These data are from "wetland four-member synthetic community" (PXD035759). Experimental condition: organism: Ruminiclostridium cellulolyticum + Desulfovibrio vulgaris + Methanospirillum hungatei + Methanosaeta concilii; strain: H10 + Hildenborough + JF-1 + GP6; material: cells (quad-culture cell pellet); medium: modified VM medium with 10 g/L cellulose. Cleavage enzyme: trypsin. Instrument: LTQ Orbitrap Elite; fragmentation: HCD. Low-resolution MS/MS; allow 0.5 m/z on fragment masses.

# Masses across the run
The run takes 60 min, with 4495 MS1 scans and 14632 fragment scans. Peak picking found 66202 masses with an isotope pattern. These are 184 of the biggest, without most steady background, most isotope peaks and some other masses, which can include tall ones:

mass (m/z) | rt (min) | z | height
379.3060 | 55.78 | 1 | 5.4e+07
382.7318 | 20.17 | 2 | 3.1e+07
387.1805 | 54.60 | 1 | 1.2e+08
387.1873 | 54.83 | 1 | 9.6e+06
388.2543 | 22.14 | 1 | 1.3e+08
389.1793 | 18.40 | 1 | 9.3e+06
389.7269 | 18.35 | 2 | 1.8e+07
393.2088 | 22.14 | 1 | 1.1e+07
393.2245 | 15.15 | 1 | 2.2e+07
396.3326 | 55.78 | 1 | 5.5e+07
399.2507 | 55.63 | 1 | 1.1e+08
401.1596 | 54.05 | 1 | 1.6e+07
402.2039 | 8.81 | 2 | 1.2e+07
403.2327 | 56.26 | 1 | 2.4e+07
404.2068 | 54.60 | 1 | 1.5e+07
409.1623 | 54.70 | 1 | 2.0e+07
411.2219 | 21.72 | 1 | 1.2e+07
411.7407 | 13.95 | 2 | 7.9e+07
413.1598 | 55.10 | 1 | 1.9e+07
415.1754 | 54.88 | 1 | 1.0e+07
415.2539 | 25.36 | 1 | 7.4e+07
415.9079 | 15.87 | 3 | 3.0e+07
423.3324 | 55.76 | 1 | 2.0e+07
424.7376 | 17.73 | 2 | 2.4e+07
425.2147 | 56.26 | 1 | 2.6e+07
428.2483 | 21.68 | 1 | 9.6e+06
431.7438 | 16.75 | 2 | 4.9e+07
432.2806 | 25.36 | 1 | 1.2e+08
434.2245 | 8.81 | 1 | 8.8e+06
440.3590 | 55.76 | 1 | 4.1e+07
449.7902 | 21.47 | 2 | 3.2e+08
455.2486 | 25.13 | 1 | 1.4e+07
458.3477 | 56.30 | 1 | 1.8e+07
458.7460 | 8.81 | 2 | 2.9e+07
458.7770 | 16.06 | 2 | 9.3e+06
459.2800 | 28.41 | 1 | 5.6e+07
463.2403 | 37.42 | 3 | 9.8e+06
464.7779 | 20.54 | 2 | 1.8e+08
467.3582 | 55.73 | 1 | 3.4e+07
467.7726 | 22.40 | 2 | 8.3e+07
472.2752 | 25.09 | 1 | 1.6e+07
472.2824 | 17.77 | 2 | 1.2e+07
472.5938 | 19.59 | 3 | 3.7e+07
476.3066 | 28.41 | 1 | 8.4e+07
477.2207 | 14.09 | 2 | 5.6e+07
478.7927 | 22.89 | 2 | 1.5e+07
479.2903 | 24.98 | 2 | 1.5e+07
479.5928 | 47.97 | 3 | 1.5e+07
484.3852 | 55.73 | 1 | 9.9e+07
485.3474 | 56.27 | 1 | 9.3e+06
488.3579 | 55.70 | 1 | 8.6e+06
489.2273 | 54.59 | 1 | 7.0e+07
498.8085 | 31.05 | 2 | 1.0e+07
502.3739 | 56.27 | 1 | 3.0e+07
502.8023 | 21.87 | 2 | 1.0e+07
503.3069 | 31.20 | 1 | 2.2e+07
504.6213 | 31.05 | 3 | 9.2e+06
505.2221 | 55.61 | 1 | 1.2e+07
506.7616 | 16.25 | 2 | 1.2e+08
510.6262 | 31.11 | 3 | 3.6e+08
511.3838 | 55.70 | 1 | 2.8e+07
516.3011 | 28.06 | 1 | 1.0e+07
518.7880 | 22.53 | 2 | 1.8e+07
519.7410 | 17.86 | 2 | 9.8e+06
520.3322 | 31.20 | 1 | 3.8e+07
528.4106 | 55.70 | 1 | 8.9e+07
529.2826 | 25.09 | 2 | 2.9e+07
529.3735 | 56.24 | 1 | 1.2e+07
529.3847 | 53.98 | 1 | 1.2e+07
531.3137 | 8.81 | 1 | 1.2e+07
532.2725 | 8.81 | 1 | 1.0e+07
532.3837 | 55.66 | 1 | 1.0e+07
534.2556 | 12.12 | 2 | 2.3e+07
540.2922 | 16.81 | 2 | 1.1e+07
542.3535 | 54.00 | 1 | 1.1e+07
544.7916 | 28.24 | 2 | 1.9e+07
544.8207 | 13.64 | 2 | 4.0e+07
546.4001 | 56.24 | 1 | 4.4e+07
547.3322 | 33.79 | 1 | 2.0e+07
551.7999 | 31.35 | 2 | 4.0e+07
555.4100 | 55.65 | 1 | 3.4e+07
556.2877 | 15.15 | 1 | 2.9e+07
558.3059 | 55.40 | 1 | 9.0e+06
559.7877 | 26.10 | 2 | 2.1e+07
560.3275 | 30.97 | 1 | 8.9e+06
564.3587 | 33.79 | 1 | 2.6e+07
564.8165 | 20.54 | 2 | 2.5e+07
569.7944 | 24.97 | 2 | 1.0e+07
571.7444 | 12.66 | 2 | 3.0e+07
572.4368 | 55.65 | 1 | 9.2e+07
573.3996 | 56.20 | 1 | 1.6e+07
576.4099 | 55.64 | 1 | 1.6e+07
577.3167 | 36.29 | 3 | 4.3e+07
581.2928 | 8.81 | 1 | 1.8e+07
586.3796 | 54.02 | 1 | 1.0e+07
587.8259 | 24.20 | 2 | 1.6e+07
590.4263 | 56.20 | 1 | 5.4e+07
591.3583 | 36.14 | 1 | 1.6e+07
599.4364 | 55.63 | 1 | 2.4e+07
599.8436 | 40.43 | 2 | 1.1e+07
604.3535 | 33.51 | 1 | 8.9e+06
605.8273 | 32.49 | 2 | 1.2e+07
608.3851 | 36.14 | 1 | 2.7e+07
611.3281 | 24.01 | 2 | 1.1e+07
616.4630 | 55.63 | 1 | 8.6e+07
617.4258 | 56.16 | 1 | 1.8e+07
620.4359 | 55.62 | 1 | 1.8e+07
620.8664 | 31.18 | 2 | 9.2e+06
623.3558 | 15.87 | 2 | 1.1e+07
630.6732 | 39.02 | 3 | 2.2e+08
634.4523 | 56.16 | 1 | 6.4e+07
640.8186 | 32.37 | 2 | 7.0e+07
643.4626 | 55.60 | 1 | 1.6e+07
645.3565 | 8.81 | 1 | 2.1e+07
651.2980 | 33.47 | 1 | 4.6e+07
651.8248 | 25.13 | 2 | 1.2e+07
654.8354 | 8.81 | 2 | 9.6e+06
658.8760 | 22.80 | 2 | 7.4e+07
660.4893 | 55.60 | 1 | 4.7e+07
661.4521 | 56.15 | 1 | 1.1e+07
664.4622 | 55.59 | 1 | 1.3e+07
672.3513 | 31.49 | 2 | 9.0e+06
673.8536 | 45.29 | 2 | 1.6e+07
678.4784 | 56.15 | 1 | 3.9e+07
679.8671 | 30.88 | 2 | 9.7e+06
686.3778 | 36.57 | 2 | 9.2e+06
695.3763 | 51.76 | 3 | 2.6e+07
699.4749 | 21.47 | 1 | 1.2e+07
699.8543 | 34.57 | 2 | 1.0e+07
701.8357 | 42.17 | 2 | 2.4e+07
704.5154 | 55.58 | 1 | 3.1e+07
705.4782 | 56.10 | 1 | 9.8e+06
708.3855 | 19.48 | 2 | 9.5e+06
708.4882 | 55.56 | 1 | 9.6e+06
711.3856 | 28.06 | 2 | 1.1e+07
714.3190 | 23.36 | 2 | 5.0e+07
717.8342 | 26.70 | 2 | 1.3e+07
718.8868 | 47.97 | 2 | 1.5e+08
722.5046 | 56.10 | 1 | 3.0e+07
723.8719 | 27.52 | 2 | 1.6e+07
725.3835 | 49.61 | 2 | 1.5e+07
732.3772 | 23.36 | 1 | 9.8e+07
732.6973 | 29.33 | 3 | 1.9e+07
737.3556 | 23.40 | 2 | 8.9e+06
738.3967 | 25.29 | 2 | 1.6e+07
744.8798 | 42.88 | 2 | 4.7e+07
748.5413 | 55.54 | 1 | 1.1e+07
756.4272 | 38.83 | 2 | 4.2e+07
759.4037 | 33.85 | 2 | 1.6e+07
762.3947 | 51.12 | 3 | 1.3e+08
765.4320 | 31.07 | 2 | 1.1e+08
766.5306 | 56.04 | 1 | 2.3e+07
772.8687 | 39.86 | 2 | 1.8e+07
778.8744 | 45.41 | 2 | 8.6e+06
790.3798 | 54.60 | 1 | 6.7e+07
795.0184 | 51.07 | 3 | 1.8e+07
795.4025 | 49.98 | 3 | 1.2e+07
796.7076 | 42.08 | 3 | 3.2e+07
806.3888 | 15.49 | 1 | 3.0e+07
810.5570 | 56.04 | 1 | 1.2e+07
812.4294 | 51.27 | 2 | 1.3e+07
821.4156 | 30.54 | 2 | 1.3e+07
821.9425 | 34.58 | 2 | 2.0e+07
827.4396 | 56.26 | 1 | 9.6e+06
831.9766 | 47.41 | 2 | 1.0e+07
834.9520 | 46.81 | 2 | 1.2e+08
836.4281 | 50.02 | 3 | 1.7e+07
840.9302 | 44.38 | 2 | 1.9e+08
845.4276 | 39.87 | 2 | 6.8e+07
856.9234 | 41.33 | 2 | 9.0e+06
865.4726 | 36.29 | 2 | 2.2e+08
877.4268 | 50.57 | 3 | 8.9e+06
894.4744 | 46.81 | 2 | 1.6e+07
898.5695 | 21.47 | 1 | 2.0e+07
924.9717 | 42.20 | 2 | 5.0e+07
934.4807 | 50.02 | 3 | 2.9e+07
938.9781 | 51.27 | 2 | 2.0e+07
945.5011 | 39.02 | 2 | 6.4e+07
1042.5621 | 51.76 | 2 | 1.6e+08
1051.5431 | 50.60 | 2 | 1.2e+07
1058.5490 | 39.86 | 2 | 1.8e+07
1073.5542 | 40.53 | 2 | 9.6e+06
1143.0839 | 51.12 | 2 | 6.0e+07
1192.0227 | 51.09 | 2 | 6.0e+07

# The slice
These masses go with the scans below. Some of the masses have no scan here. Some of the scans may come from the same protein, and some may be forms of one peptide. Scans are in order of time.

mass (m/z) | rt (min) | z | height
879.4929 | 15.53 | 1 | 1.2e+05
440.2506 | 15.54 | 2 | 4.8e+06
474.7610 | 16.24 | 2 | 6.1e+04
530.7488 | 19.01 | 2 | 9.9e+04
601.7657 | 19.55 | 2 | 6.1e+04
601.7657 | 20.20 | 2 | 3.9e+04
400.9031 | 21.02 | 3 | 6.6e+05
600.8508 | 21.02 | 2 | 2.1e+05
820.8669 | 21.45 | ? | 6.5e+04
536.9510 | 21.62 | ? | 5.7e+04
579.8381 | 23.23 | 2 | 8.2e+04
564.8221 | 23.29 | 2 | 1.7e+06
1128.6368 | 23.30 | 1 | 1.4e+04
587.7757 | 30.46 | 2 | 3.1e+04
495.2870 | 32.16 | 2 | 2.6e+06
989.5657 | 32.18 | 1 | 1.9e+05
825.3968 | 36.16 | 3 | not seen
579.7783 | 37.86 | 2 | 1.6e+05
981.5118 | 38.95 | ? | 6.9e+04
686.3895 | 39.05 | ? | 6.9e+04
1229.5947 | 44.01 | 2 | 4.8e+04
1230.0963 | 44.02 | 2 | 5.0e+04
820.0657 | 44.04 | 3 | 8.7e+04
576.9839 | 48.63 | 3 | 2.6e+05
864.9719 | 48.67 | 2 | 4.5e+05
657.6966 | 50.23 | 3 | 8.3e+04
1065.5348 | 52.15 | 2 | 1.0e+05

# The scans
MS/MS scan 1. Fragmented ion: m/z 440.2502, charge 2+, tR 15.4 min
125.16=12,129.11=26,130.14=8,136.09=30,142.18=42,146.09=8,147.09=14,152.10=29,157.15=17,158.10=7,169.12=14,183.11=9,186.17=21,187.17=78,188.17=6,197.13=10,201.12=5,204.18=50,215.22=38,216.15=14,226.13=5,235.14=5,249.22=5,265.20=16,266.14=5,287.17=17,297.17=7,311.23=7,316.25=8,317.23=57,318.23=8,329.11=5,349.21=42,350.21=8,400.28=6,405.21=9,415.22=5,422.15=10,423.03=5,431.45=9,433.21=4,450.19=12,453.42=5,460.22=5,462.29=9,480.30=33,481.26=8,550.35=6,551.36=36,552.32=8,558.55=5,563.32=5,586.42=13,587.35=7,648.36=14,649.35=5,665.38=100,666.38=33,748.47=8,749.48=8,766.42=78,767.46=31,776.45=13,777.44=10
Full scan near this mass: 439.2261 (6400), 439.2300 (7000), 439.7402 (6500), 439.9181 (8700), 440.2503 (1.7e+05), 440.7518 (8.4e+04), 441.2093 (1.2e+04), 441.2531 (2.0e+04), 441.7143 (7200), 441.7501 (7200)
Candidates:
#1 LTNAYLGK - 99%
Protein: Propeptide PepSY amd peptidase M4 (Ccel_1339, B8I195)
Assigned peaks: y1+ (147.09), y2+ (204.18), y3+ (317.23), y4+ (480.30), y5+ (551.36), y6+ (665.38), y7+ (766.42), b2+ (215.22), b3+ (329.11), b4+ (400.28), b5+ (563.32), y1-H2O+ (129.11), y2-H2O+ (186.17), y4-H2O+ (462.29), b2-H2O+ (197.13), b3-H2O+ (311.23), a2+ (187.17), y6-NH3+ or a6+ (648.36), precursor-H2O++ (431.45), imm Y (136.09), y4+ M+1 (481.26), y5+ M+1 (552.32), y6+ M+1 (666.38), y7+ M+1 (767.46)

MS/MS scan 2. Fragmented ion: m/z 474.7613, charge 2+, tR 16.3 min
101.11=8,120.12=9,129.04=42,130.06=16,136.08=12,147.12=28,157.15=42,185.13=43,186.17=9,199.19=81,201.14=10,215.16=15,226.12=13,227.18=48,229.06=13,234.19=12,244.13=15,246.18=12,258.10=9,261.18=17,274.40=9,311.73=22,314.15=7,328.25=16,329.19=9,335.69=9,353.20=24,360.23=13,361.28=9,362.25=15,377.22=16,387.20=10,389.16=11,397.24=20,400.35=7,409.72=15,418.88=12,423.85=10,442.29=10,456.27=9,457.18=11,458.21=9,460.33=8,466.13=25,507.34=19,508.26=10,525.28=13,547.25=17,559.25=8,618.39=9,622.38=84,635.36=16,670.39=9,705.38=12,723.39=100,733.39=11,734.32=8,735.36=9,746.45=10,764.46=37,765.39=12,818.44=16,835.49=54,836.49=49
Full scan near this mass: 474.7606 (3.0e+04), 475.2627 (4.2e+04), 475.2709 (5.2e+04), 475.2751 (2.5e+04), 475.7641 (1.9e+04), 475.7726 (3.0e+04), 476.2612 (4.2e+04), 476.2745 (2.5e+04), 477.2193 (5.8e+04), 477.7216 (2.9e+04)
Candidates:
#1 IAEQFVNK - 99%
Protein: Propeptide PepSY amd peptidase M4 (Ccel_1339, B8I195)
Assigned peaks: y1+ (147.12), y2+ (261.18), y3+ (360.23), y4+ (507.34), y5+ (635.36), y6+ (764.46), y7+ (835.49), b2+ (185.13), b3+ (314.15), b4+ (442.29), y1-H2O+ (129.04), y2-NH3+ (244.13), y5-NH3+ (618.39), y6-H2O+ (746.45), y7-NH3+ (818.44), b6-H2O+ (670.39), a2+ (157.15), imm F (120.12), y6+ M+1 (765.39)

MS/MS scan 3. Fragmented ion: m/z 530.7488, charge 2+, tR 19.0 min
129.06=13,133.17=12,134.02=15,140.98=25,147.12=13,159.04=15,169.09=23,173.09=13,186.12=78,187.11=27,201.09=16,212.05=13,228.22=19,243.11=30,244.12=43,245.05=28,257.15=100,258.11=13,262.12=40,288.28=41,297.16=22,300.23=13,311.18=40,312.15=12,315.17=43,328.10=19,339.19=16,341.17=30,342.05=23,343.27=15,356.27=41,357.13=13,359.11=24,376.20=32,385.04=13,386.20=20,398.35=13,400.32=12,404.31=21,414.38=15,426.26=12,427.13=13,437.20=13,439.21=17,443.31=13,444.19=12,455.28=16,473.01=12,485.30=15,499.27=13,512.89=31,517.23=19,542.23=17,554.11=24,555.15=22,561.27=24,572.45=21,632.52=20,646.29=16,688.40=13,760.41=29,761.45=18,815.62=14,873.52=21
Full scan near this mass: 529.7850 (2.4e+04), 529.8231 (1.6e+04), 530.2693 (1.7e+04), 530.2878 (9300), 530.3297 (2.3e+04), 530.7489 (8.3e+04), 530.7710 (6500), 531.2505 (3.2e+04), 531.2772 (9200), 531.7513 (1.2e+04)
Candidates:
#1 ANAVESLNQD - 99%
Protein: Phage shock protein A, PspA (Ccel_0025, B8I3T6)
Assigned peaks: y1+ (134.02), y2+ (262.12), y3+ (376.20), b2+ (186.12), b3+ (257.15), b4+ (356.27), b5+ (485.30), b6+ (572.45), y2-H2O+ (244.12), y3-NH3+ (359.11), b2-NH3+ (169.09), b4-NH3+ (339.19), b4+ M+1 (357.13)

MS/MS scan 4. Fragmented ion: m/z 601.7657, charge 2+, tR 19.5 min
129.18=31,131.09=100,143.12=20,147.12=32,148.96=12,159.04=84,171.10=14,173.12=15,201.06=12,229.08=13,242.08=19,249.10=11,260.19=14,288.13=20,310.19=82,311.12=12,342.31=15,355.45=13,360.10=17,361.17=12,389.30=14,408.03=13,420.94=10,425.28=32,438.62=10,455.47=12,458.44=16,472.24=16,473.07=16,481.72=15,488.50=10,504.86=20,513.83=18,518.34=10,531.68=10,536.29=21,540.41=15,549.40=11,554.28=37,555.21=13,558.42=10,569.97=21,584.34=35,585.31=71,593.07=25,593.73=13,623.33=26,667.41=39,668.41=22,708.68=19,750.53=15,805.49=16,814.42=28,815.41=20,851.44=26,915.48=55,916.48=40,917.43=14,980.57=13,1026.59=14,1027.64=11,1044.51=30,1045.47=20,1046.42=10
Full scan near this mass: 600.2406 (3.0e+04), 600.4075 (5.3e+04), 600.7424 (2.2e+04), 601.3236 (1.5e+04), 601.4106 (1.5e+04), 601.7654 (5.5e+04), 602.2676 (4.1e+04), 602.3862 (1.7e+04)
Candidates:
#1 SAETM[Oxidation]IEDYK - 99%
Protein: Propeptide PepSY amd peptidase M4 (Ccel_1339, B8I195)
Assigned peaks: y1+ (147.12), y2+ (310.19), y3+ (425.28), y4+ (554.28), y5+ (667.41), y6+ (814.42), y7+ (915.48), y7++ (458.44), y8+ (1044.51), y9++ (558.42), b2+ (159.04), b3+ (288.13), b4+ (389.30), b5+ (536.29), y1-H2O+ (129.18), b5-H2O+ (518.34), a2+ (131.09), a3+ (260.19), precursor-H2O++ (593.07), y4+ M+1 (555.21), y5+ M+1 (668.41), y7+ M+1 (916.48), y8+ M+1 (1045.47)

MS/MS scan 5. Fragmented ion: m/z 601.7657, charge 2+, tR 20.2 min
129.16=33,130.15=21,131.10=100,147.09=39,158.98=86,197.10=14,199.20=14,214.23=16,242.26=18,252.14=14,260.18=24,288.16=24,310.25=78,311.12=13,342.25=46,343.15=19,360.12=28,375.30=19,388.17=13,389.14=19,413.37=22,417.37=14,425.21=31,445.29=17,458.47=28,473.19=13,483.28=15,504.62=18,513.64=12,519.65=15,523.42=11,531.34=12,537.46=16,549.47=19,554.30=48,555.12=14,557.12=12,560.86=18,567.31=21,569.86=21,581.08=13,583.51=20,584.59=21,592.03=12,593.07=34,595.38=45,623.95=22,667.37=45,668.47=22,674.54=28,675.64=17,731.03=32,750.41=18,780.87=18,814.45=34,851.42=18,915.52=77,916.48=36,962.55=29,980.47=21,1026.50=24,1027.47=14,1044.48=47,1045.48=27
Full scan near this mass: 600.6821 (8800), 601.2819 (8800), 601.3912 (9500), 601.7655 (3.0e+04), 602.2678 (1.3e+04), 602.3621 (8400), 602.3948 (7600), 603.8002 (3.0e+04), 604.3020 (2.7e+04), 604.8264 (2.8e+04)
Same precursor as scan 4. The peaks in common include that scan's y2+, y3+, y4+, y5+, y6+, y7+, y7++ and y8+.
Candidates:
#1 SAETM[Oxidation]IEDYK - 99%
Protein: Propeptide PepSY amd peptidase M4 (Ccel_1339, B8I195)
Assigned peaks: y1+ (147.09), y2+ (310.25), y3+ (425.21), y4+ (554.30), y5+ (667.37), y6+ (814.45), y7+ (915.52), y7++ (458.47), y8+ (1044.48), b2+ (158.98), b3+ (288.16), b4+ (389.14), y1-H2O+ (129.16), y8-H2O+ (1026.50), a2+ (131.10), a3+ (260.18), a7+ (750.41), precursor-H2O++ (593.07), y4+ M+1 (555.12), y5+ M+1 (668.47), y7+ M+1 (916.48), y8+ M+1 (1045.48)

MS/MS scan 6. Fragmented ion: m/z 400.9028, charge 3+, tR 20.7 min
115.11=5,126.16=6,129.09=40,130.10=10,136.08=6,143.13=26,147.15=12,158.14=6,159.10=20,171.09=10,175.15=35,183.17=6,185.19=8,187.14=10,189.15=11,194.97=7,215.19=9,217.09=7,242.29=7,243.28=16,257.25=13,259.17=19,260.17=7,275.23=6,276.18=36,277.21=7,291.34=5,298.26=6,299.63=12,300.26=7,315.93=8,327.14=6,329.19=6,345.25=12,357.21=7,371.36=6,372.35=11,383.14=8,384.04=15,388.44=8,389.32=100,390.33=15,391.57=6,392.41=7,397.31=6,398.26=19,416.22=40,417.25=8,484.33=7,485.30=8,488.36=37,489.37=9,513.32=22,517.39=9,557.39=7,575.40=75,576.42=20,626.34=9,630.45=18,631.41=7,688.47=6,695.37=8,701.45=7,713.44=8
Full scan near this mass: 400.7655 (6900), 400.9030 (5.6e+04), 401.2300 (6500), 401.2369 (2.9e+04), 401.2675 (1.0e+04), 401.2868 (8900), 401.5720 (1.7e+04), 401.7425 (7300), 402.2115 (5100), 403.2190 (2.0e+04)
Candidates:
#1 SEKAPLSVITR - 99%
Protein: Propeptide PepSY amd peptidase M4 (Ccel_1339, B8I195)
Assigned peaks: y1+ (175.15), y2+ (276.18), y3+ (389.32), y4+ (488.36), y5+ (575.40), y6+ (688.47), b2+ (217.09), b3+ (345.25), b4+ (416.22), b5+ (513.32), b5++ (257.25), b6+ (626.34), b7+ (713.44), b7++ (357.21), y1-NH3+ (158.14), y2-NH3+ (259.17), y3-H2O+ (371.36), b7-H2O+ (695.37), a2+ (189.15), y3+ M+1 (390.33), b4+ M+1 (417.25), y4+ M+1 (489.37), y5+ M+1 (576.42)

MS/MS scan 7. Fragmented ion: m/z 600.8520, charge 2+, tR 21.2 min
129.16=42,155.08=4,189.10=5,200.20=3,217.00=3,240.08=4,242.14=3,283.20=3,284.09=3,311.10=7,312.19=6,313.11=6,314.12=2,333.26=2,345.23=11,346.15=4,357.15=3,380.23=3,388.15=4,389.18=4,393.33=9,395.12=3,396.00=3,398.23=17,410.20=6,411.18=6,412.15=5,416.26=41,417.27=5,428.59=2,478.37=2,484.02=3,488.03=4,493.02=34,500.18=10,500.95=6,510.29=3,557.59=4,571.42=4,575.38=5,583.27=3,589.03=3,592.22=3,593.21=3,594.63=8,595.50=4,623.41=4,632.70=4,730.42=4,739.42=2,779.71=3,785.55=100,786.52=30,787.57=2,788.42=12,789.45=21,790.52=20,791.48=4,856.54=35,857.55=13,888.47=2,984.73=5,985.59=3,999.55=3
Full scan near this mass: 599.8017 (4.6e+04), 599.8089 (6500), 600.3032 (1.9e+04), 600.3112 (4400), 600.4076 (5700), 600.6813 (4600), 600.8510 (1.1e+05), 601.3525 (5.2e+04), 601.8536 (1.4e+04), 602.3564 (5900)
The same neutral mass as scan 6, at another charge. Recurring here: that scan's b3+, b4+ and y5+.
Candidates:
#1 SEKAPLSVITR - 98%
Protein: Propeptide PepSY amd peptidase M4 (Ccel_1339, B8I195)
Assigned peaks: y5+ (575.38), y7+ (785.55), y7++ (393.33), y8+ (856.54), y9+ (984.73), y9++ (493.02), b3+ (345.23), b4+ (416.26), b4-H2O+ (398.23), a2+ (189.10), b4+ M+1 (417.27), y7+ M+1 (786.52), y8+ M+1 (857.55), y9+ M+1 (985.59)

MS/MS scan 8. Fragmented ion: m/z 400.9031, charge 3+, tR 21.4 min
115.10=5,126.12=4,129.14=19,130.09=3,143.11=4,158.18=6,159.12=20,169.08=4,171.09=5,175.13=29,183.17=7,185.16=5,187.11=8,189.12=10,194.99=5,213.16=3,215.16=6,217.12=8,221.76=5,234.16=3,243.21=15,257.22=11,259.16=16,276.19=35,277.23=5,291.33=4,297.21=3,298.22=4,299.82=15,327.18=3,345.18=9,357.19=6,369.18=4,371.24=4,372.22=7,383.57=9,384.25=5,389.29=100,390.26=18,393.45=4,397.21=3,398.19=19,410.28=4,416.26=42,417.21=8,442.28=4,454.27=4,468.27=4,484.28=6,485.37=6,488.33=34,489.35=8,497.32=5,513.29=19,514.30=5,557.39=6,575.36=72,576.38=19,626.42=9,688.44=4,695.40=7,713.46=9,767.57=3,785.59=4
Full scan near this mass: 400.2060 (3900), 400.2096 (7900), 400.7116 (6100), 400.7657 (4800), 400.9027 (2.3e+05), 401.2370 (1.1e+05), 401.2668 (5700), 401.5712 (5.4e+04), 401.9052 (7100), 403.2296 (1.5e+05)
Same precursor as scan 6. Shared peaks include that scan's b7+, b7++, y1+, y2+, y3+, y4+, y5+ and y6+.
Candidates:
#1 SEKAPLSVITR - 99%
Protein: Propeptide PepSY amd peptidase M4 (Ccel_1339, B8I195)
Assigned peaks: y1+ (175.13), y2+ (276.19), y3+ (389.29), y4+ (488.33), y5+ (575.36), y6+ (688.44), y7+ (785.59), y7++ (393.45), b2+ (217.12), b3+ (345.18), b4+ (416.26), b5+ (513.29), b5++ (257.22), b6+ (626.42), b7+ (713.46), b7++ (357.19), y2-NH3+ (259.16), y3-H2O+ (371.24), b3-H2O+ (327.18), b7-H2O+ (695.40), a2+ (189.12), y3+ M+1 (390.26), b4+ M+1 (417.21), y4+ M+1 (489.35), b5+ M+1 (514.30), y5+ M+1 (576.38)

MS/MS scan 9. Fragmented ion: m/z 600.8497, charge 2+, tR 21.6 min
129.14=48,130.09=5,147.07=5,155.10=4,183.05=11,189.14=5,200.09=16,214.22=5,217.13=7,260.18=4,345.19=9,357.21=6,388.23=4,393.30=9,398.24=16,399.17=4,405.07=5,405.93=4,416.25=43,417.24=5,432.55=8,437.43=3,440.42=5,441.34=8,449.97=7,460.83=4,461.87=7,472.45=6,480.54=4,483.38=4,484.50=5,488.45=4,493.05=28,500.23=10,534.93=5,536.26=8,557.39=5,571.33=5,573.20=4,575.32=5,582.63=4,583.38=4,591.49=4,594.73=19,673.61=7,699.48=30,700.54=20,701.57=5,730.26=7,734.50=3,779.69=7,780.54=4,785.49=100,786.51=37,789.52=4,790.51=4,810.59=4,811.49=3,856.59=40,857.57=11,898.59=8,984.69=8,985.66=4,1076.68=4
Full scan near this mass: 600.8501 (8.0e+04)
Same neutral mass as scan 6, at another charge. The peaks in common include scan 6's b2+, b3+, b4+, y4+ and y5+.
Candidates:
#1 SEKAPLSVITR - 98%
Protein: Propeptide PepSY amd peptidase M4 (Ccel_1339, B8I195)
Assigned peaks: y4+ (488.45), y5+ (575.32), y7+ (785.49), y7++ (393.30), y8+ (856.59), y9+ (984.69), y9++ (493.05), b2+ (217.13), b3+ (345.19), b4+ (416.25), b2-NH3+ (200.09), b4-H2O+ (398.24), a2+ (189.14), a4+ (388.23), b4+ M+1 (417.24), y7+ M+1 (786.51), y8+ M+1 (857.57), y9+ M+1 (985.66)

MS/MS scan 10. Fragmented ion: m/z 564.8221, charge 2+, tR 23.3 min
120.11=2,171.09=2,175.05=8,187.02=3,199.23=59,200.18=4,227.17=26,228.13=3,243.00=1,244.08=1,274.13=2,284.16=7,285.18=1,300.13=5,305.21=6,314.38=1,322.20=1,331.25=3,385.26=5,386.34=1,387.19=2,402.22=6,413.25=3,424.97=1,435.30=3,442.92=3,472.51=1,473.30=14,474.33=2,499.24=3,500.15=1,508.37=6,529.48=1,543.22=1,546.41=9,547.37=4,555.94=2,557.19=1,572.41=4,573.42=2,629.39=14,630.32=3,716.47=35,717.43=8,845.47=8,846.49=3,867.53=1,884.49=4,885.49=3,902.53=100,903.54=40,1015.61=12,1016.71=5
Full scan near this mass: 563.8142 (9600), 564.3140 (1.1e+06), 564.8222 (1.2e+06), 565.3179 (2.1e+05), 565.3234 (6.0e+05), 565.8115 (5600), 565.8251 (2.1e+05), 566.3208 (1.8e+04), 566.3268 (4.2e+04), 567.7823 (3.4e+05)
Candidates:
#1 ILGESGVAAGVR - 99%
Protein: Alanine--tRNA ligase (alaS, B8I408)
Assigned peaks: y1+ (175.05), y2+ (274.13), y3+ (331.25), y4+ (402.22), y5+ (473.30), y6+ (572.41), y7+ (629.39), y8+ (716.47), y9+ (845.47), y10+ (902.53), y11+ (1015.61), y11++ (508.37), b2+ (227.17), b3+ (284.16), b4+ (413.25), y10-H2O+ (884.49), a2+ (199.23), y5+ M+1 (474.33), y6+ M+1 (573.42), y7+ M+1 (630.32), y8+ M+1 (717.43), y9+ M+1 (846.49), y10+ M+1 (903.54), y11+ M+1 (1016.71)

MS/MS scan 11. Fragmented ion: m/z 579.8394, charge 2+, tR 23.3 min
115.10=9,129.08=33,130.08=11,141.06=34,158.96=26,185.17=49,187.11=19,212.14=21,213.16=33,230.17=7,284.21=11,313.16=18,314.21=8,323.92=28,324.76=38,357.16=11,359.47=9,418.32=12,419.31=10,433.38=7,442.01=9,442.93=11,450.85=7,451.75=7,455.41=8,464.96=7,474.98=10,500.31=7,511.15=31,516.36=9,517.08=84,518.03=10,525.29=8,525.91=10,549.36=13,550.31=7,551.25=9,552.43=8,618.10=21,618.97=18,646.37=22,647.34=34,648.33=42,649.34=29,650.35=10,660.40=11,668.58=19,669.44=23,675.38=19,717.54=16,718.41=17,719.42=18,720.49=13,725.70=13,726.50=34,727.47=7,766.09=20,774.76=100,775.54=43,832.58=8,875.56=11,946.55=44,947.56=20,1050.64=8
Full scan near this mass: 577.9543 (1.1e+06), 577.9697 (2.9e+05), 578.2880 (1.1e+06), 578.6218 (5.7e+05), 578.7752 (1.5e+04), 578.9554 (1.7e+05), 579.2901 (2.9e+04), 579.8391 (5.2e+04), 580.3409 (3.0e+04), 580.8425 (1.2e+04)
Candidates:
#1 LVATVGTLEQK - 99%
Protein: uroporphyrinogen-III C-methyltransferase (Ccel_1278, B8I0Q9)
Assigned peaks: y4+ (517.08), y5+ (618.10), y6+ (675.38), y7+ (774.76), y8+ (875.56), y9+ (946.55), b2+ (213.16), b3+ (284.21), y1-H2O+ (129.08), y4-NH3+ (500.31), y9-H2O++ (464.96), a2+ (185.17), a4+ (357.16), y4+ M+1 (518.03), y9+ M+1 (947.56)

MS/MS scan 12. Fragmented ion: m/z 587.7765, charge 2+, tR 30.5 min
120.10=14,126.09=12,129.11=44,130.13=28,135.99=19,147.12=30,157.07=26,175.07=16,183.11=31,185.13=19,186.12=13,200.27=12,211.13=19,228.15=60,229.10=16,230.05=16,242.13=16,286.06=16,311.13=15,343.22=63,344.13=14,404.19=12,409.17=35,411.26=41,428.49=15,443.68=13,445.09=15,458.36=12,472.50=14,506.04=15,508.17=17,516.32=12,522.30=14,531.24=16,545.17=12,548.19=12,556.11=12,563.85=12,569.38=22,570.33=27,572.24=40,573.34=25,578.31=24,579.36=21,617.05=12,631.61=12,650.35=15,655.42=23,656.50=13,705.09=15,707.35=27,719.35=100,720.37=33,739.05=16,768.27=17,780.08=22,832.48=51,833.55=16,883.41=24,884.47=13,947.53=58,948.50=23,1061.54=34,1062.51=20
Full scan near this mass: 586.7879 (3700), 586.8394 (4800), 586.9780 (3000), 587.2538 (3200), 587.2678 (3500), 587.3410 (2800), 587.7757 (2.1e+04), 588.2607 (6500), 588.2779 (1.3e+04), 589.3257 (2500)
Candidates:
#1 LNDLFYM[Oxidation]DK - 99%
Protein: Propeptide PepSY amd peptidase M4 (Ccel_1339, B8I195)
Assigned peaks: y1+ (147.12), y3+ (409.17), y4+ (572.24), y5+ (719.35), y6+ (832.48), y7+ (947.53), y8+ (1061.54), y8++ (531.24), b2+ (228.15), b3+ (343.22), y1-H2O+ (129.11), b2-NH3+ (211.13), a2+ (200.27), imm F (120.10), imm Y (135.99), y5+ M+1 (720.37), y6+ M+1 (833.55), y7+ M+1 (948.50), y8+ M+1 (1062.51)

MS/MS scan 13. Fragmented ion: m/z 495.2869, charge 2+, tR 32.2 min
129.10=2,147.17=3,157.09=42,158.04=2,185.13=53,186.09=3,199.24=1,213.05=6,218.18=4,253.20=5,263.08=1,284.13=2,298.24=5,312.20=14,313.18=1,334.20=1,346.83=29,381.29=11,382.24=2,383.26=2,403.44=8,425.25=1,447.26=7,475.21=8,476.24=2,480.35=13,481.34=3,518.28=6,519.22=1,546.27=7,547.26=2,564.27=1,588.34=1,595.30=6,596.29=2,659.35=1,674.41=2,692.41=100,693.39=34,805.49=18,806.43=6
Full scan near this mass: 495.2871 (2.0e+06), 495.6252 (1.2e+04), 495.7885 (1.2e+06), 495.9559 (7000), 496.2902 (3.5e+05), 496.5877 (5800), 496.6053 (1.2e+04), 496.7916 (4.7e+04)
Candidates:
#1 ALIPDVYAK - 99%
Protein: Propeptide PepSY amd peptidase M4 (Ccel_1339, B8I195)
Assigned peaks: y1+ (147.17), y2+ (218.18), y3+ (381.29), y4+ (480.35), y5+ (595.30), y6+ (692.41), y6++ (346.83), y7+ (805.49), y7++ (403.44), b2+ (185.13), b3+ (298.24), y1-H2O+ (129.10), a2+ (157.09), y3+ M+1 (382.24), y4+ M+1 (481.34), y5+ M+1 (596.29), y6+ M+1 (693.39), y7+ M+1 (806.43)

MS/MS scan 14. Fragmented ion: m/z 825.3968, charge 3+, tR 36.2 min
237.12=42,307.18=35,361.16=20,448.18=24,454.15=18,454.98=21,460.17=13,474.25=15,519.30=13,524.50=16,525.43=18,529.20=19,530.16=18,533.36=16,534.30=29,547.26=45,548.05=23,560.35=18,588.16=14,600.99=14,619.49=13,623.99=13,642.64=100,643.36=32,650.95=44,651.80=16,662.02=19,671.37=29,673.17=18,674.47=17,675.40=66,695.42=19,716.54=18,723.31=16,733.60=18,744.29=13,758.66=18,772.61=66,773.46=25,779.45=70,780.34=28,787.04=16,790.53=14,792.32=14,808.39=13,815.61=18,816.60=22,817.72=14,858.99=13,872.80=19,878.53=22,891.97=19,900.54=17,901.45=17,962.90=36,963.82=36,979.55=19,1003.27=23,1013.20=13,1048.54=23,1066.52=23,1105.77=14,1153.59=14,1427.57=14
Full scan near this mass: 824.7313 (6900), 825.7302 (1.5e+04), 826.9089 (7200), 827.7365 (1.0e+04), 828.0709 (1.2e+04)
Candidates:
#1 AASM[Oxidation]AVQPYIGESSSTVGTM[Oxidation]IDVK - 99%
Protein: Fluoroacetyl-CoA-specific thioesterase-like domain-containing protein (Ccel_0086, B8I4C0)
Assigned peaks: y3+ (361.16), y4+ (474.25), y7+ (779.45), y8+ (878.53), y9+ (979.55), y10+ (1066.52), y11+ (1153.59), y17++ (900.54), b5+ (448.18), b6+ (547.26), b7+ (675.40), b6-H2O+ (529.20), a6+ (519.30), y7+ M+1 (780.34)

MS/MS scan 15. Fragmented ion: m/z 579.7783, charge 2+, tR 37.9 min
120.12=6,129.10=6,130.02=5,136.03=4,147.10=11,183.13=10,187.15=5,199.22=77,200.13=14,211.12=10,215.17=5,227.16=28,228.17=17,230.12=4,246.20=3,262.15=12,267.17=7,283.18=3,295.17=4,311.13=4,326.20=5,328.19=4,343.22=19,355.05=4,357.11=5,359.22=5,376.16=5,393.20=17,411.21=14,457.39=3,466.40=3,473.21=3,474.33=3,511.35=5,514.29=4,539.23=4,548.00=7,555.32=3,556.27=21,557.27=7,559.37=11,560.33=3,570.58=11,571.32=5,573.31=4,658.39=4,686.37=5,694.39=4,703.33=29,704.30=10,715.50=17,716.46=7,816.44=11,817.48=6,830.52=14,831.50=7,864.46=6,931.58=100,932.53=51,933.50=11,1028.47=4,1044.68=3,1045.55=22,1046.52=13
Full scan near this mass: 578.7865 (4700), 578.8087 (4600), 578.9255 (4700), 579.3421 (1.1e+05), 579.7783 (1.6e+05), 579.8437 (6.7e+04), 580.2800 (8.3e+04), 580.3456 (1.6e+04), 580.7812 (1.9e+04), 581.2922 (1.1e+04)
Against scan 12, the neutral mass is about 16.00 Da lighter. Shared peaks include scan 12's b2+, b3+ and y1+. Moved by the same mass: that scan's y3+ to 393.20, y4+ to 556.27, y5+ to 703.33, y6+ to 816.44, y7+ to 931.58.
Candidates:
#1 LNDLFYMDK - 99%
Protein: Propeptide PepSY amd peptidase M4 (Ccel_1339, B8I195)
Assigned peaks: y1+ (147.10), y2+ (262.15), y3+ (393.20), y4+ (556.27), y5+ (703.33), y6+ (816.44), y7+ (931.58), y7++ (466.40), y8+ (1045.55), b2+ (228.17), b3+ (343.22), y1-H2O+ (129.10), y3-NH3+ (376.16), y4-NH3+ (539.23), y5-NH3+ (686.37), y8-NH3+ (1028.47), b2-NH3+ (211.12), b3-NH3+ (326.20), precursor-H2O++ (570.58), imm F (120.12), imm Y (136.03), y4+ M+1 (557.27), y5+ M+1 (704.30), y6+ M+1 (817.48), y7+ M+1 (932.53), y8+ M+1 (1046.52)

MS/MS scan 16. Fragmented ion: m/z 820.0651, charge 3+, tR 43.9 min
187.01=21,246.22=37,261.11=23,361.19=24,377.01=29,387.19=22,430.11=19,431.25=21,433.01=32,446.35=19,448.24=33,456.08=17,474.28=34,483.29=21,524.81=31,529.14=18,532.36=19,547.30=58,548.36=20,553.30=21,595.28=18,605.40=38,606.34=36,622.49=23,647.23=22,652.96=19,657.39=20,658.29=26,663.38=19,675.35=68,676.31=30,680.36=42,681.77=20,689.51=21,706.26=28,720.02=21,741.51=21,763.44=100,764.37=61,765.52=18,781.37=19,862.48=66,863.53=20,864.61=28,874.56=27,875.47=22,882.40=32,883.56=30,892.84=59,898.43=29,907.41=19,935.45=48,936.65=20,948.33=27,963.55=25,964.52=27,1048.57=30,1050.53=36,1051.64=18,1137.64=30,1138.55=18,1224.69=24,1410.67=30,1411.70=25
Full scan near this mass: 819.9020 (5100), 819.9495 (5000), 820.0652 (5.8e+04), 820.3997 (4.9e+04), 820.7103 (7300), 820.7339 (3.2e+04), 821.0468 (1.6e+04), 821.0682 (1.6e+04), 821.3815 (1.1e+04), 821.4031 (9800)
Relative to scan 14, this peptide measures about 16.00 Da lighter. Shared peaks include that scan's b5+, b6+, b7+, y3+ and y4+. Shifted by that mass: that scan's y7+ to 763.44, y8+ to 862.48, y9+ to 963.55, y10+ to 1050.53, y11+ to 1137.64.
Candidates:
#1 AASM[Oxidation]AVQPYIGESSSTVGTMIDVK - 99%
Protein: Fluoroacetyl-CoA-specific thioesterase-like domain-containing protein (Ccel_0086, B8I4C0)
Assigned peaks: y2+ (246.22), y3+ (361.19), y4+ (474.28), y5+ (605.40), y7+ (763.44), y8+ (862.48), y9+ (963.55), y10+ (1050.53), y11+ (1137.64), y12+ (1224.69), y14+ (1410.67), y17++ (892.84), b5+ (448.24), b6+ (547.30), b7+ (675.35), b9+ (935.45), b10+ (1048.57), b10++ (524.81), b7-H2O+ (657.39), b7-NH3+ (658.29), y14++ or y6+ (706.26), b6+ M+1 (548.36), b7+ M+1 (676.31), y7+ M+1 (764.37), y8+ M+1 (863.53), b9+ M+1 (936.65), y10+ M+1 (1051.64), y11+ M+1 (1138.55), y14+ M+1 (1411.70)

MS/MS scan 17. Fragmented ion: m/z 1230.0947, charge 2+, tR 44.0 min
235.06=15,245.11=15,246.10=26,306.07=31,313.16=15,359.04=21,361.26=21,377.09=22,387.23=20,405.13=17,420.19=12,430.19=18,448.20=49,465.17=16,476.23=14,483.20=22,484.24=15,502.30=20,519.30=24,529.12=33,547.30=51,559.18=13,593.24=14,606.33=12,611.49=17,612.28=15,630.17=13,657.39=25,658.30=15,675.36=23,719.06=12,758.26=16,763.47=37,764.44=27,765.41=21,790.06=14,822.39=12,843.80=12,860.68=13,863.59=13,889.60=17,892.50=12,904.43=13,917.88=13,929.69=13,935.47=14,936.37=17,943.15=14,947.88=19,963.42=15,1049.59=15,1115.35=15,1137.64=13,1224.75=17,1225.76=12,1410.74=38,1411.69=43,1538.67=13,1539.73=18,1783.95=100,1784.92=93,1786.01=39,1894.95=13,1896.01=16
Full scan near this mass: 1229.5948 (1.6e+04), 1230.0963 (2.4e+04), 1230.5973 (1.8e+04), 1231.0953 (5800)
Candidates:
#1 AASM[Oxidation]AVQPYIGESSSTVGTMIDVK as its M+1 isotope - 99%
Protein: Fluoroacetyl-CoA-specific thioesterase-like domain-containing protein (Ccel_0086, B8I4C0)
Assigned peaks: y2+ (246.10), y3+ (361.26), y7+ (763.47), y9+ (963.42), y11+ (1137.64), y12+ (1224.75), y14+ (1410.74), y17+ (1783.95), y17++ (892.50), y21++ (1115.35), b4+ (377.09), b5+ (448.20), b6+ (547.30), b7+ (675.36), b9+ (935.47), y18-NH3+ (1894.95), b5-H2O+ (430.19), b7-H2O+ (657.39), a5+ (420.19), a6+ (519.30), y12+ M+1 (1225.76), y17+ M+1 (1784.92), y18-NH3+ M+1 (1896.01)

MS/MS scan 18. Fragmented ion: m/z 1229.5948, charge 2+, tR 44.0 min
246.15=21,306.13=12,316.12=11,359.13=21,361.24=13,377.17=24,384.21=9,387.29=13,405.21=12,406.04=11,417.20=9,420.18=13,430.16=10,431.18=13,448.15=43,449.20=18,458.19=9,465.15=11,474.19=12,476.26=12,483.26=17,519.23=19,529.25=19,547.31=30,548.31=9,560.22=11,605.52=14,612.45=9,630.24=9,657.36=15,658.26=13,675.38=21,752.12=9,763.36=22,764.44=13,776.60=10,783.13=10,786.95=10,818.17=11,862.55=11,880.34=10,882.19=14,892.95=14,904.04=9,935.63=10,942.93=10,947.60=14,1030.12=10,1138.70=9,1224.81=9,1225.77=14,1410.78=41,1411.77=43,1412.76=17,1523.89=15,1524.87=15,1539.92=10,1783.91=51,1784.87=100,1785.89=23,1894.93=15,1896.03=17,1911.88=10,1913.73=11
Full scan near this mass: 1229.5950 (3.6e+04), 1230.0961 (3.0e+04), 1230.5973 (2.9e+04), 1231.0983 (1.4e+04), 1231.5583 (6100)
Same neutral mass as scan 16, in a different charge state and at about the same time. Recurring here: that scan's y2+, y3+, y4+, y5+, y7+, y8+, y12+ and y14+.
Candidates:
#1 AASM[Oxidation]AVQPYIGESSSTVGTMIDVK - 99%
Protein: Fluoroacetyl-CoA-specific thioesterase-like domain-containing protein (Ccel_0086, B8I4C0)
Assigned peaks: y2+ (246.15), y3+ (361.24), y4+ (474.19), y5+ (605.52), y7+ (763.36), y8+ (862.55), y12+ (1224.81), y14+ (1410.78), y15+ (1523.89), y17+ (1783.91), y18+ (1911.88), b4+ (377.17), b5+ (448.15), b6+ (547.31), b7+ (675.38), b9+ (935.63), y18-NH3+ (1894.93), b4-H2O+ (359.13), b5-H2O+ (430.16), b6-H2O+ (529.25), b7-H2O+ (657.36), a5+ (420.18), a6+ (519.23), b6+ M+1 (548.31), y7+ M+1 (764.44), y14+ M+1 (1411.77), y15+ M+1 (1524.87), y18-NH3+ M+1 (1896.03)

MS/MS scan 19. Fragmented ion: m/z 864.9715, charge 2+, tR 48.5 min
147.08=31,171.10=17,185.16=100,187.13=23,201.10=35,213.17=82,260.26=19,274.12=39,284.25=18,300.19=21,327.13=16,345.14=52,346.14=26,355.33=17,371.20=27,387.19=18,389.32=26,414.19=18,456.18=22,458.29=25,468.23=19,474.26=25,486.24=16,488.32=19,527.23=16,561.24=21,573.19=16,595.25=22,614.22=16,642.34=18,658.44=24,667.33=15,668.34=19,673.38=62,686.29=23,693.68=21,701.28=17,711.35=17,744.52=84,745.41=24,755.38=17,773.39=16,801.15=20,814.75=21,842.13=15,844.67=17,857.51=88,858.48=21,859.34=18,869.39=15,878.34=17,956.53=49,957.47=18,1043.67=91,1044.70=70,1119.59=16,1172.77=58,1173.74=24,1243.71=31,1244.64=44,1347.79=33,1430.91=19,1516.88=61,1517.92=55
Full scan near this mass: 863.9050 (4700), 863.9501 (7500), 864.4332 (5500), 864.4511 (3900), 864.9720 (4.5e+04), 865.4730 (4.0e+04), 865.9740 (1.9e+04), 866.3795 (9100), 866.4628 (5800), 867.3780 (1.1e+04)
Candidates:
#1 LVSGEAESVLANAVEIK - 99%
Protein: Alanine--tRNA ligase (alaS, B8I408)
Assigned peaks: y1+ (147.08), y2+ (260.26), y3+ (389.32), y4+ (488.32), y6+ (673.38), y7+ (744.52), y8+ (857.51), y9+ (956.53), y10+ (1043.67), y11+ (1172.77), y12+ (1243.71), y15+ (1516.88), b2+ (213.17), b3+ (300.19), b5+ (486.24), b7+ (686.29), b8+ (773.39), y3-H2O+ (371.20), b5-H2O+ (468.23), b7-H2O+ (668.34), b8-H2O+ (755.38), a2+ (185.16), a5+ (458.29), a7+ (658.44), y7+ M+1 (745.41), y8+ M+1 (858.48), y9+ M+1 (957.47), y10+ M+1 (1044.70), y11+ M+1 (1173.74), y15+ M+1 (1517.92)

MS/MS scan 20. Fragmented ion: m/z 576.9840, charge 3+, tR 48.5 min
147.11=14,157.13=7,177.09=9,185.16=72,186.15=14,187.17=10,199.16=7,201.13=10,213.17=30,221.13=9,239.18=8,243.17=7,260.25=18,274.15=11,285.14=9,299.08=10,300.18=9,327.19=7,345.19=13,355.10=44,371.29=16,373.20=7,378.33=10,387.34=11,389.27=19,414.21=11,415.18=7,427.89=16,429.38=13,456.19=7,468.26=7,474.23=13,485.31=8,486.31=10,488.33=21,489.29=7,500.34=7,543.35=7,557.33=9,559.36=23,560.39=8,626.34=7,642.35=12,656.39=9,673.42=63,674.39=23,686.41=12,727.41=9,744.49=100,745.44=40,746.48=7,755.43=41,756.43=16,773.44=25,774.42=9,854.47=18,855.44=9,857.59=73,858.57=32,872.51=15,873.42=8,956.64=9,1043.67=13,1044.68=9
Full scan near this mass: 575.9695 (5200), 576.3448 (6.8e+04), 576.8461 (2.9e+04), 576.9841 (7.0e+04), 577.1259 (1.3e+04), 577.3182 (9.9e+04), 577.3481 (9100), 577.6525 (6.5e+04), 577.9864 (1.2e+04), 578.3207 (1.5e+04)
The same neutral mass as scan 19, in a different charge state and at about the same time. Recurring here: that scan's y2+, y3+, y4+, y6+, y7+, y8+, y9+ and y10+.
Candidates:
#1 LVSGEAESVLANAVEIK - 99%
Protein: Alanine--tRNA ligase (alaS, B8I408)
Assigned peaks: y1+ (147.11), y2+ (260.25), y3+ (389.27), y4+ (488.33), y5+ (559.36), y6+ (673.42), y7+ (744.49), y7++ (373.20), y8+ (857.59), y8++ (429.38), y9+ (956.64), y10+ (1043.67), b2+ (213.17), b5+ (486.31), b6+ (557.33), b7+ (686.41), b8+ (773.44), b8++ (387.34), b9+ (872.51), y2-NH3+ (243.17), y3-H2O+ (371.29), y6-NH3+ (656.39), y7-NH3+ (727.41), b5-H2O+ (468.26), b8-H2O+ (755.43), b8-H2O++ (378.33), b9-H2O+ (854.47), b9-H2O++ (427.89), a2+ (185.16), y4+ M+1 (489.29), y5+ M+1 (560.39), y6+ M+1 (674.39), y7+ M+1 (745.44), b8-H2O+ M+1 (756.43), b8+ M+1 (774.42), b9-H2O+ M+1 (855.44), y8+ M+1 (858.57), b9+ M+1 (873.42), y10+ M+1 (1044.68)

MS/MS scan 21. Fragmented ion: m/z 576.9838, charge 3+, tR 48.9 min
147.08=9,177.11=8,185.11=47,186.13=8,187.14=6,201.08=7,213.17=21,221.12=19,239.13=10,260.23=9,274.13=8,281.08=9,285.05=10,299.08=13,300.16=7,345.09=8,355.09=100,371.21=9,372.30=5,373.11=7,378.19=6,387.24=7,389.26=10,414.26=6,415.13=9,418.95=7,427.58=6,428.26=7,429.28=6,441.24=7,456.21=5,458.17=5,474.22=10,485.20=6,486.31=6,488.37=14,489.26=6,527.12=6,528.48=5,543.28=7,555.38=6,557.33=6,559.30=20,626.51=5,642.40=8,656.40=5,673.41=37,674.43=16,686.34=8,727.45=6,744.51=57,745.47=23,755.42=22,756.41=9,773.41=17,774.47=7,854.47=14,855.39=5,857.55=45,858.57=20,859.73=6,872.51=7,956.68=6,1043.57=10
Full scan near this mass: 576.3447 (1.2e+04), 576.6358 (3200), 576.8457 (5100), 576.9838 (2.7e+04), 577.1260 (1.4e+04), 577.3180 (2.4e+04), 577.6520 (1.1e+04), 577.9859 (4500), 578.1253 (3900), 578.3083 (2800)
Same precursor as scan 20 and at about the same time. Shared peaks include scan 20's y3+, y4+, y5+, y6+, y7+, y8+, y9+ and y10+.
Candidates:
#1 LVSGEAESVLANAVEIK - 99%
Protein: Alanine--tRNA ligase (alaS, B8I408)
Assigned peaks: y1+ (147.08), y2+ (260.23), y3+ (389.26), y4+ (488.37), y5+ (559.30), y6+ (673.41), y7+ (744.51), y8+ (857.55), y9+ (956.68), y10+ (1043.57), b2+ (213.17), b5+ (486.31), b6+ (557.33), b7+ (686.34), b8+ (773.41), b8++ (387.24), b9+ (872.51), y3-H2O+ (371.21), y6-NH3+ (656.40), y7-NH3+ (727.45), b8-H2O+ (755.42), b8-H2O++ (378.19), b9-H2O+ (854.47), a2+ (185.11), y6+ M+1 (674.43), y7+ M+1 (745.47), b8-H2O+ M+1 (756.41), b8+ M+1 (774.47), b9-H2O+ M+1 (855.39), y8+ M+1 (858.57)

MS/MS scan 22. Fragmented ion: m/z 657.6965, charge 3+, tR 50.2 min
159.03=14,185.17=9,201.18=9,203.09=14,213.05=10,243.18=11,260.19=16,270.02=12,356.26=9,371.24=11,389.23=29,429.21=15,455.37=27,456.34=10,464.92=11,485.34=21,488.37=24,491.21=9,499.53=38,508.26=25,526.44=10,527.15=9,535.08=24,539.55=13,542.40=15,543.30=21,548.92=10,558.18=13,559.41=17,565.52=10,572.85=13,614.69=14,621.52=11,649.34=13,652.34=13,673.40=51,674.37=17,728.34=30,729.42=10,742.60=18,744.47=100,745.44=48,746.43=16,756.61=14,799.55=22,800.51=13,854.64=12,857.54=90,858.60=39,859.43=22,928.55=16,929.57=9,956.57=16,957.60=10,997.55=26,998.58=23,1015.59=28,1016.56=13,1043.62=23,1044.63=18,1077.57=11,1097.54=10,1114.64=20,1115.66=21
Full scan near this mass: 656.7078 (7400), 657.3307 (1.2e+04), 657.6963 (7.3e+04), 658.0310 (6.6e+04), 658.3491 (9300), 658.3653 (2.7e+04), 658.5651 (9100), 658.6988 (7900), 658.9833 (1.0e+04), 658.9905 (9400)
Against scan 20, this peptide measures about 242.14 Da heavier. The peaks in common include that scan's y3+, y4+, y5+, y6+, y7+, y8+, y9+ and y10+. Shifted by that mass, divided by the ion's charge: that scan's b2+ to 455.37 (b4+ here), b5+ to 728.34 (b7+ here), b7+ to 928.55 (b9+ here), b8+ to 1015.59 (b10+ here), b8++ to 508.26 (b10++ here).
Candidates:
#1 NKLVSGEAESVLANAVEIK - 99%
Protein: Alanine--tRNA ligase (alaS, B8I408)
Assigned peaks: y2+ (260.19), y3+ (389.23), y4+ (488.37), y5+ (559.41), y6+ (673.40), y7+ (744.47), y8+ (857.54), y9+ (956.57), y10+ (1043.62), b2+ (243.18), b3+ (356.26), b4+ (455.37), b5+ (542.40), b7+ (728.34), b9+ (928.55), b9++ (464.92), b10+ (1015.59), b10++ (508.26), b11+ (1114.64), b11++ (558.18), b15++ (742.60), y3-H2O+ (371.24), b10-H2O+ (997.55), b10-H2O++ (499.53), b11-H2O++ (548.92), b8+ or y16-H2O++ (799.55), b4+ M+1 (456.34), y6+ M+1 (674.37), b7+ M+1 (729.42), y7+ M+1 (745.44), y8+ M+1 (858.60), b9+ M+1 (929.57), y9+ M+1 (957.60), b10+ M+1 (1016.56), y10+ M+1 (1044.63)

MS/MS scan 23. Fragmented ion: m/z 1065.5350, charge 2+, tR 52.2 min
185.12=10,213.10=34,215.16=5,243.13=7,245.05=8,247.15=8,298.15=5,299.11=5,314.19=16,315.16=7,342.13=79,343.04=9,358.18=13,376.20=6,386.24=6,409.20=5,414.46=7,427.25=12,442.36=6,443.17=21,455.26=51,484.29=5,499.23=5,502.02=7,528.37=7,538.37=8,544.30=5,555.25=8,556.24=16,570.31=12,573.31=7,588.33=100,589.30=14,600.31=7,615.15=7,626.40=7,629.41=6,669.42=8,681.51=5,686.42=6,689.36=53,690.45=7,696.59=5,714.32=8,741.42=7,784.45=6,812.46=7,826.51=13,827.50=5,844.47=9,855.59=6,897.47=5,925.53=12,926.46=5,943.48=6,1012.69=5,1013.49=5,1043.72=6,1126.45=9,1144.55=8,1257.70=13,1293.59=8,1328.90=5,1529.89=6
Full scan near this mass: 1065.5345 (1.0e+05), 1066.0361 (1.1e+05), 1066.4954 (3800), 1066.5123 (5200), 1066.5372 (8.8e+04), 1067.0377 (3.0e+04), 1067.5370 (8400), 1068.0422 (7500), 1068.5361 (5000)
Candidates:
#1 LALMDAAGTVSNIALTPDELD - 99%
Protein: Propeptide PepSY amd peptidase M4 (Ccel_1339, B8I195)
Assigned peaks: y2+ (247.15), y3+ (376.20), y5+ (588.33), y6+ (689.36), b2+ (185.12), b3+ (298.15), b5+ (544.30), b7+ (686.42), b9+ (844.47), b10+ (943.48), b12+ (1144.55), b13+ (1257.70), y3-H2O+ (358.18), y5-H2O+ (570.31), y7-H2O+ (784.45), b9-H2O+ (826.51), b10-H2O+ (925.53), b11-H2O+ (1012.69), b12-H2O+ (1126.45), y5+ M+1 (589.30), y6+ M+1 (690.45), b9-H2O+ M+1 (827.50), b10-H2O+ M+1 (926.46)

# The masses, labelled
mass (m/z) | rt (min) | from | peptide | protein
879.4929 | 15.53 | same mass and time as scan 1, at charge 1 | LTNAYLGK | Propeptide PepSY amd peptidase M4 (B8I195)
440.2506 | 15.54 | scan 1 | LTNAYLGK | Propeptide PepSY amd peptidase M4 (B8I195)
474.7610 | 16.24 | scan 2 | IAEQFVNK | Propeptide PepSY amd peptidase M4 (B8I195)
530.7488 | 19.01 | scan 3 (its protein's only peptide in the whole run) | ANAVESLNQD | Phage shock protein A, PspA (B8I3T6) (rests on one peptide)
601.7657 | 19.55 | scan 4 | SAETM[Oxidation]IEDYK | Propeptide PepSY amd peptidase M4 (B8I195)
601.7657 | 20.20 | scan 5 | SAETM[Oxidation]IEDYK | Propeptide PepSY amd peptidase M4 (B8I195)
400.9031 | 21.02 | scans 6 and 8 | SEKAPLSVITR | Propeptide PepSY amd peptidase M4 (B8I195)
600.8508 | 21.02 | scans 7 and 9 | SEKAPLSVITR | Propeptide PepSY amd peptidase M4 (B8I195)
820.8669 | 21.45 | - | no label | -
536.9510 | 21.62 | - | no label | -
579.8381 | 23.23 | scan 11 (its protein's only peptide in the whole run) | LVATVGTLEQK | uroporphyrinogen-III C-methyltransferase (B8I0Q9) (rests on one peptide)
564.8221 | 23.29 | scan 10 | ILGESGVAAGVR | alaS
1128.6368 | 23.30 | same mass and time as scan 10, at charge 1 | ILGESGVAAGVR | alaS
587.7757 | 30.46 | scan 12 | LNDLFYM[Oxidation]DK | Propeptide PepSY amd peptidase M4 (B8I195)
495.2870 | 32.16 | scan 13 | ALIPDVYAK | Propeptide PepSY amd peptidase M4 (B8I195)
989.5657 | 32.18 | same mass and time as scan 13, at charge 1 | ALIPDVYAK | Propeptide PepSY amd peptidase M4 (B8I195)
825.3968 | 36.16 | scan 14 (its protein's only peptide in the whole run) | AASM[Oxidation]AVQPYIGESSSTVGTM[Oxidation]IDVK | Fluoroacetyl-CoA-specific thioesterase-like domain-containing protein (B8I4C0) (rests on one peptide)
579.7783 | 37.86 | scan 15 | LNDLFYMDK | Propeptide PepSY amd peptidase M4 (B8I195)
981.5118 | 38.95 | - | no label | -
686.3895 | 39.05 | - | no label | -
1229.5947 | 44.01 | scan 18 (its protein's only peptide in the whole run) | AASM[Oxidation]AVQPYIGESSSTVGTMIDVK | Fluoroacetyl-CoA-specific thioesterase-like domain-containing protein (B8I4C0) (rests on one peptide)
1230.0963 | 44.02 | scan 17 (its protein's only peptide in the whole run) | AASM[Oxidation]AVQPYIGESSSTVGTMIDVK as its M+1 isotope | Fluoroacetyl-CoA-specific thioesterase-like domain-containing protein (B8I4C0) (rests on one peptide)
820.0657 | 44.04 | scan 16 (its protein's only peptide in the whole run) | AASM[Oxidation]AVQPYIGESSSTVGTMIDVK | Fluoroacetyl-CoA-specific thioesterase-like domain-containing protein (B8I4C0) (rests on one peptide)
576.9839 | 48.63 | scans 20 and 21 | LVSGEAESVLANAVEIK | alaS
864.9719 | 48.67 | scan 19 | LVSGEAESVLANAVEIK | alaS
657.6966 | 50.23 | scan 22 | NKLVSGEAESVLANAVEIK | alaS
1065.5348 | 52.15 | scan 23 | LALMDAAGTVSNIALTPDELD | Propeptide PepSY amd peptidase M4 (B8I195)

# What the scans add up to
- Scans 1, 2, 4, 5, 6, 7, 8, 9, 12, 13, 15 and 23: 7 peptides of Propeptide PepSY amd peptidase M4 (Ccel_1339, B8I195). These scans cover residues 117-124, 266-286, 318-325, 396-404, 497-506, 597-605 and 629-639 of its 718 residues.
- Scans 10, 19, 20, 21 and 22: 3 peptides of Alanine--tRNA ligase (alaS, B8I408). These scans cover residues 684-695 and 753-771 of its 879 residues.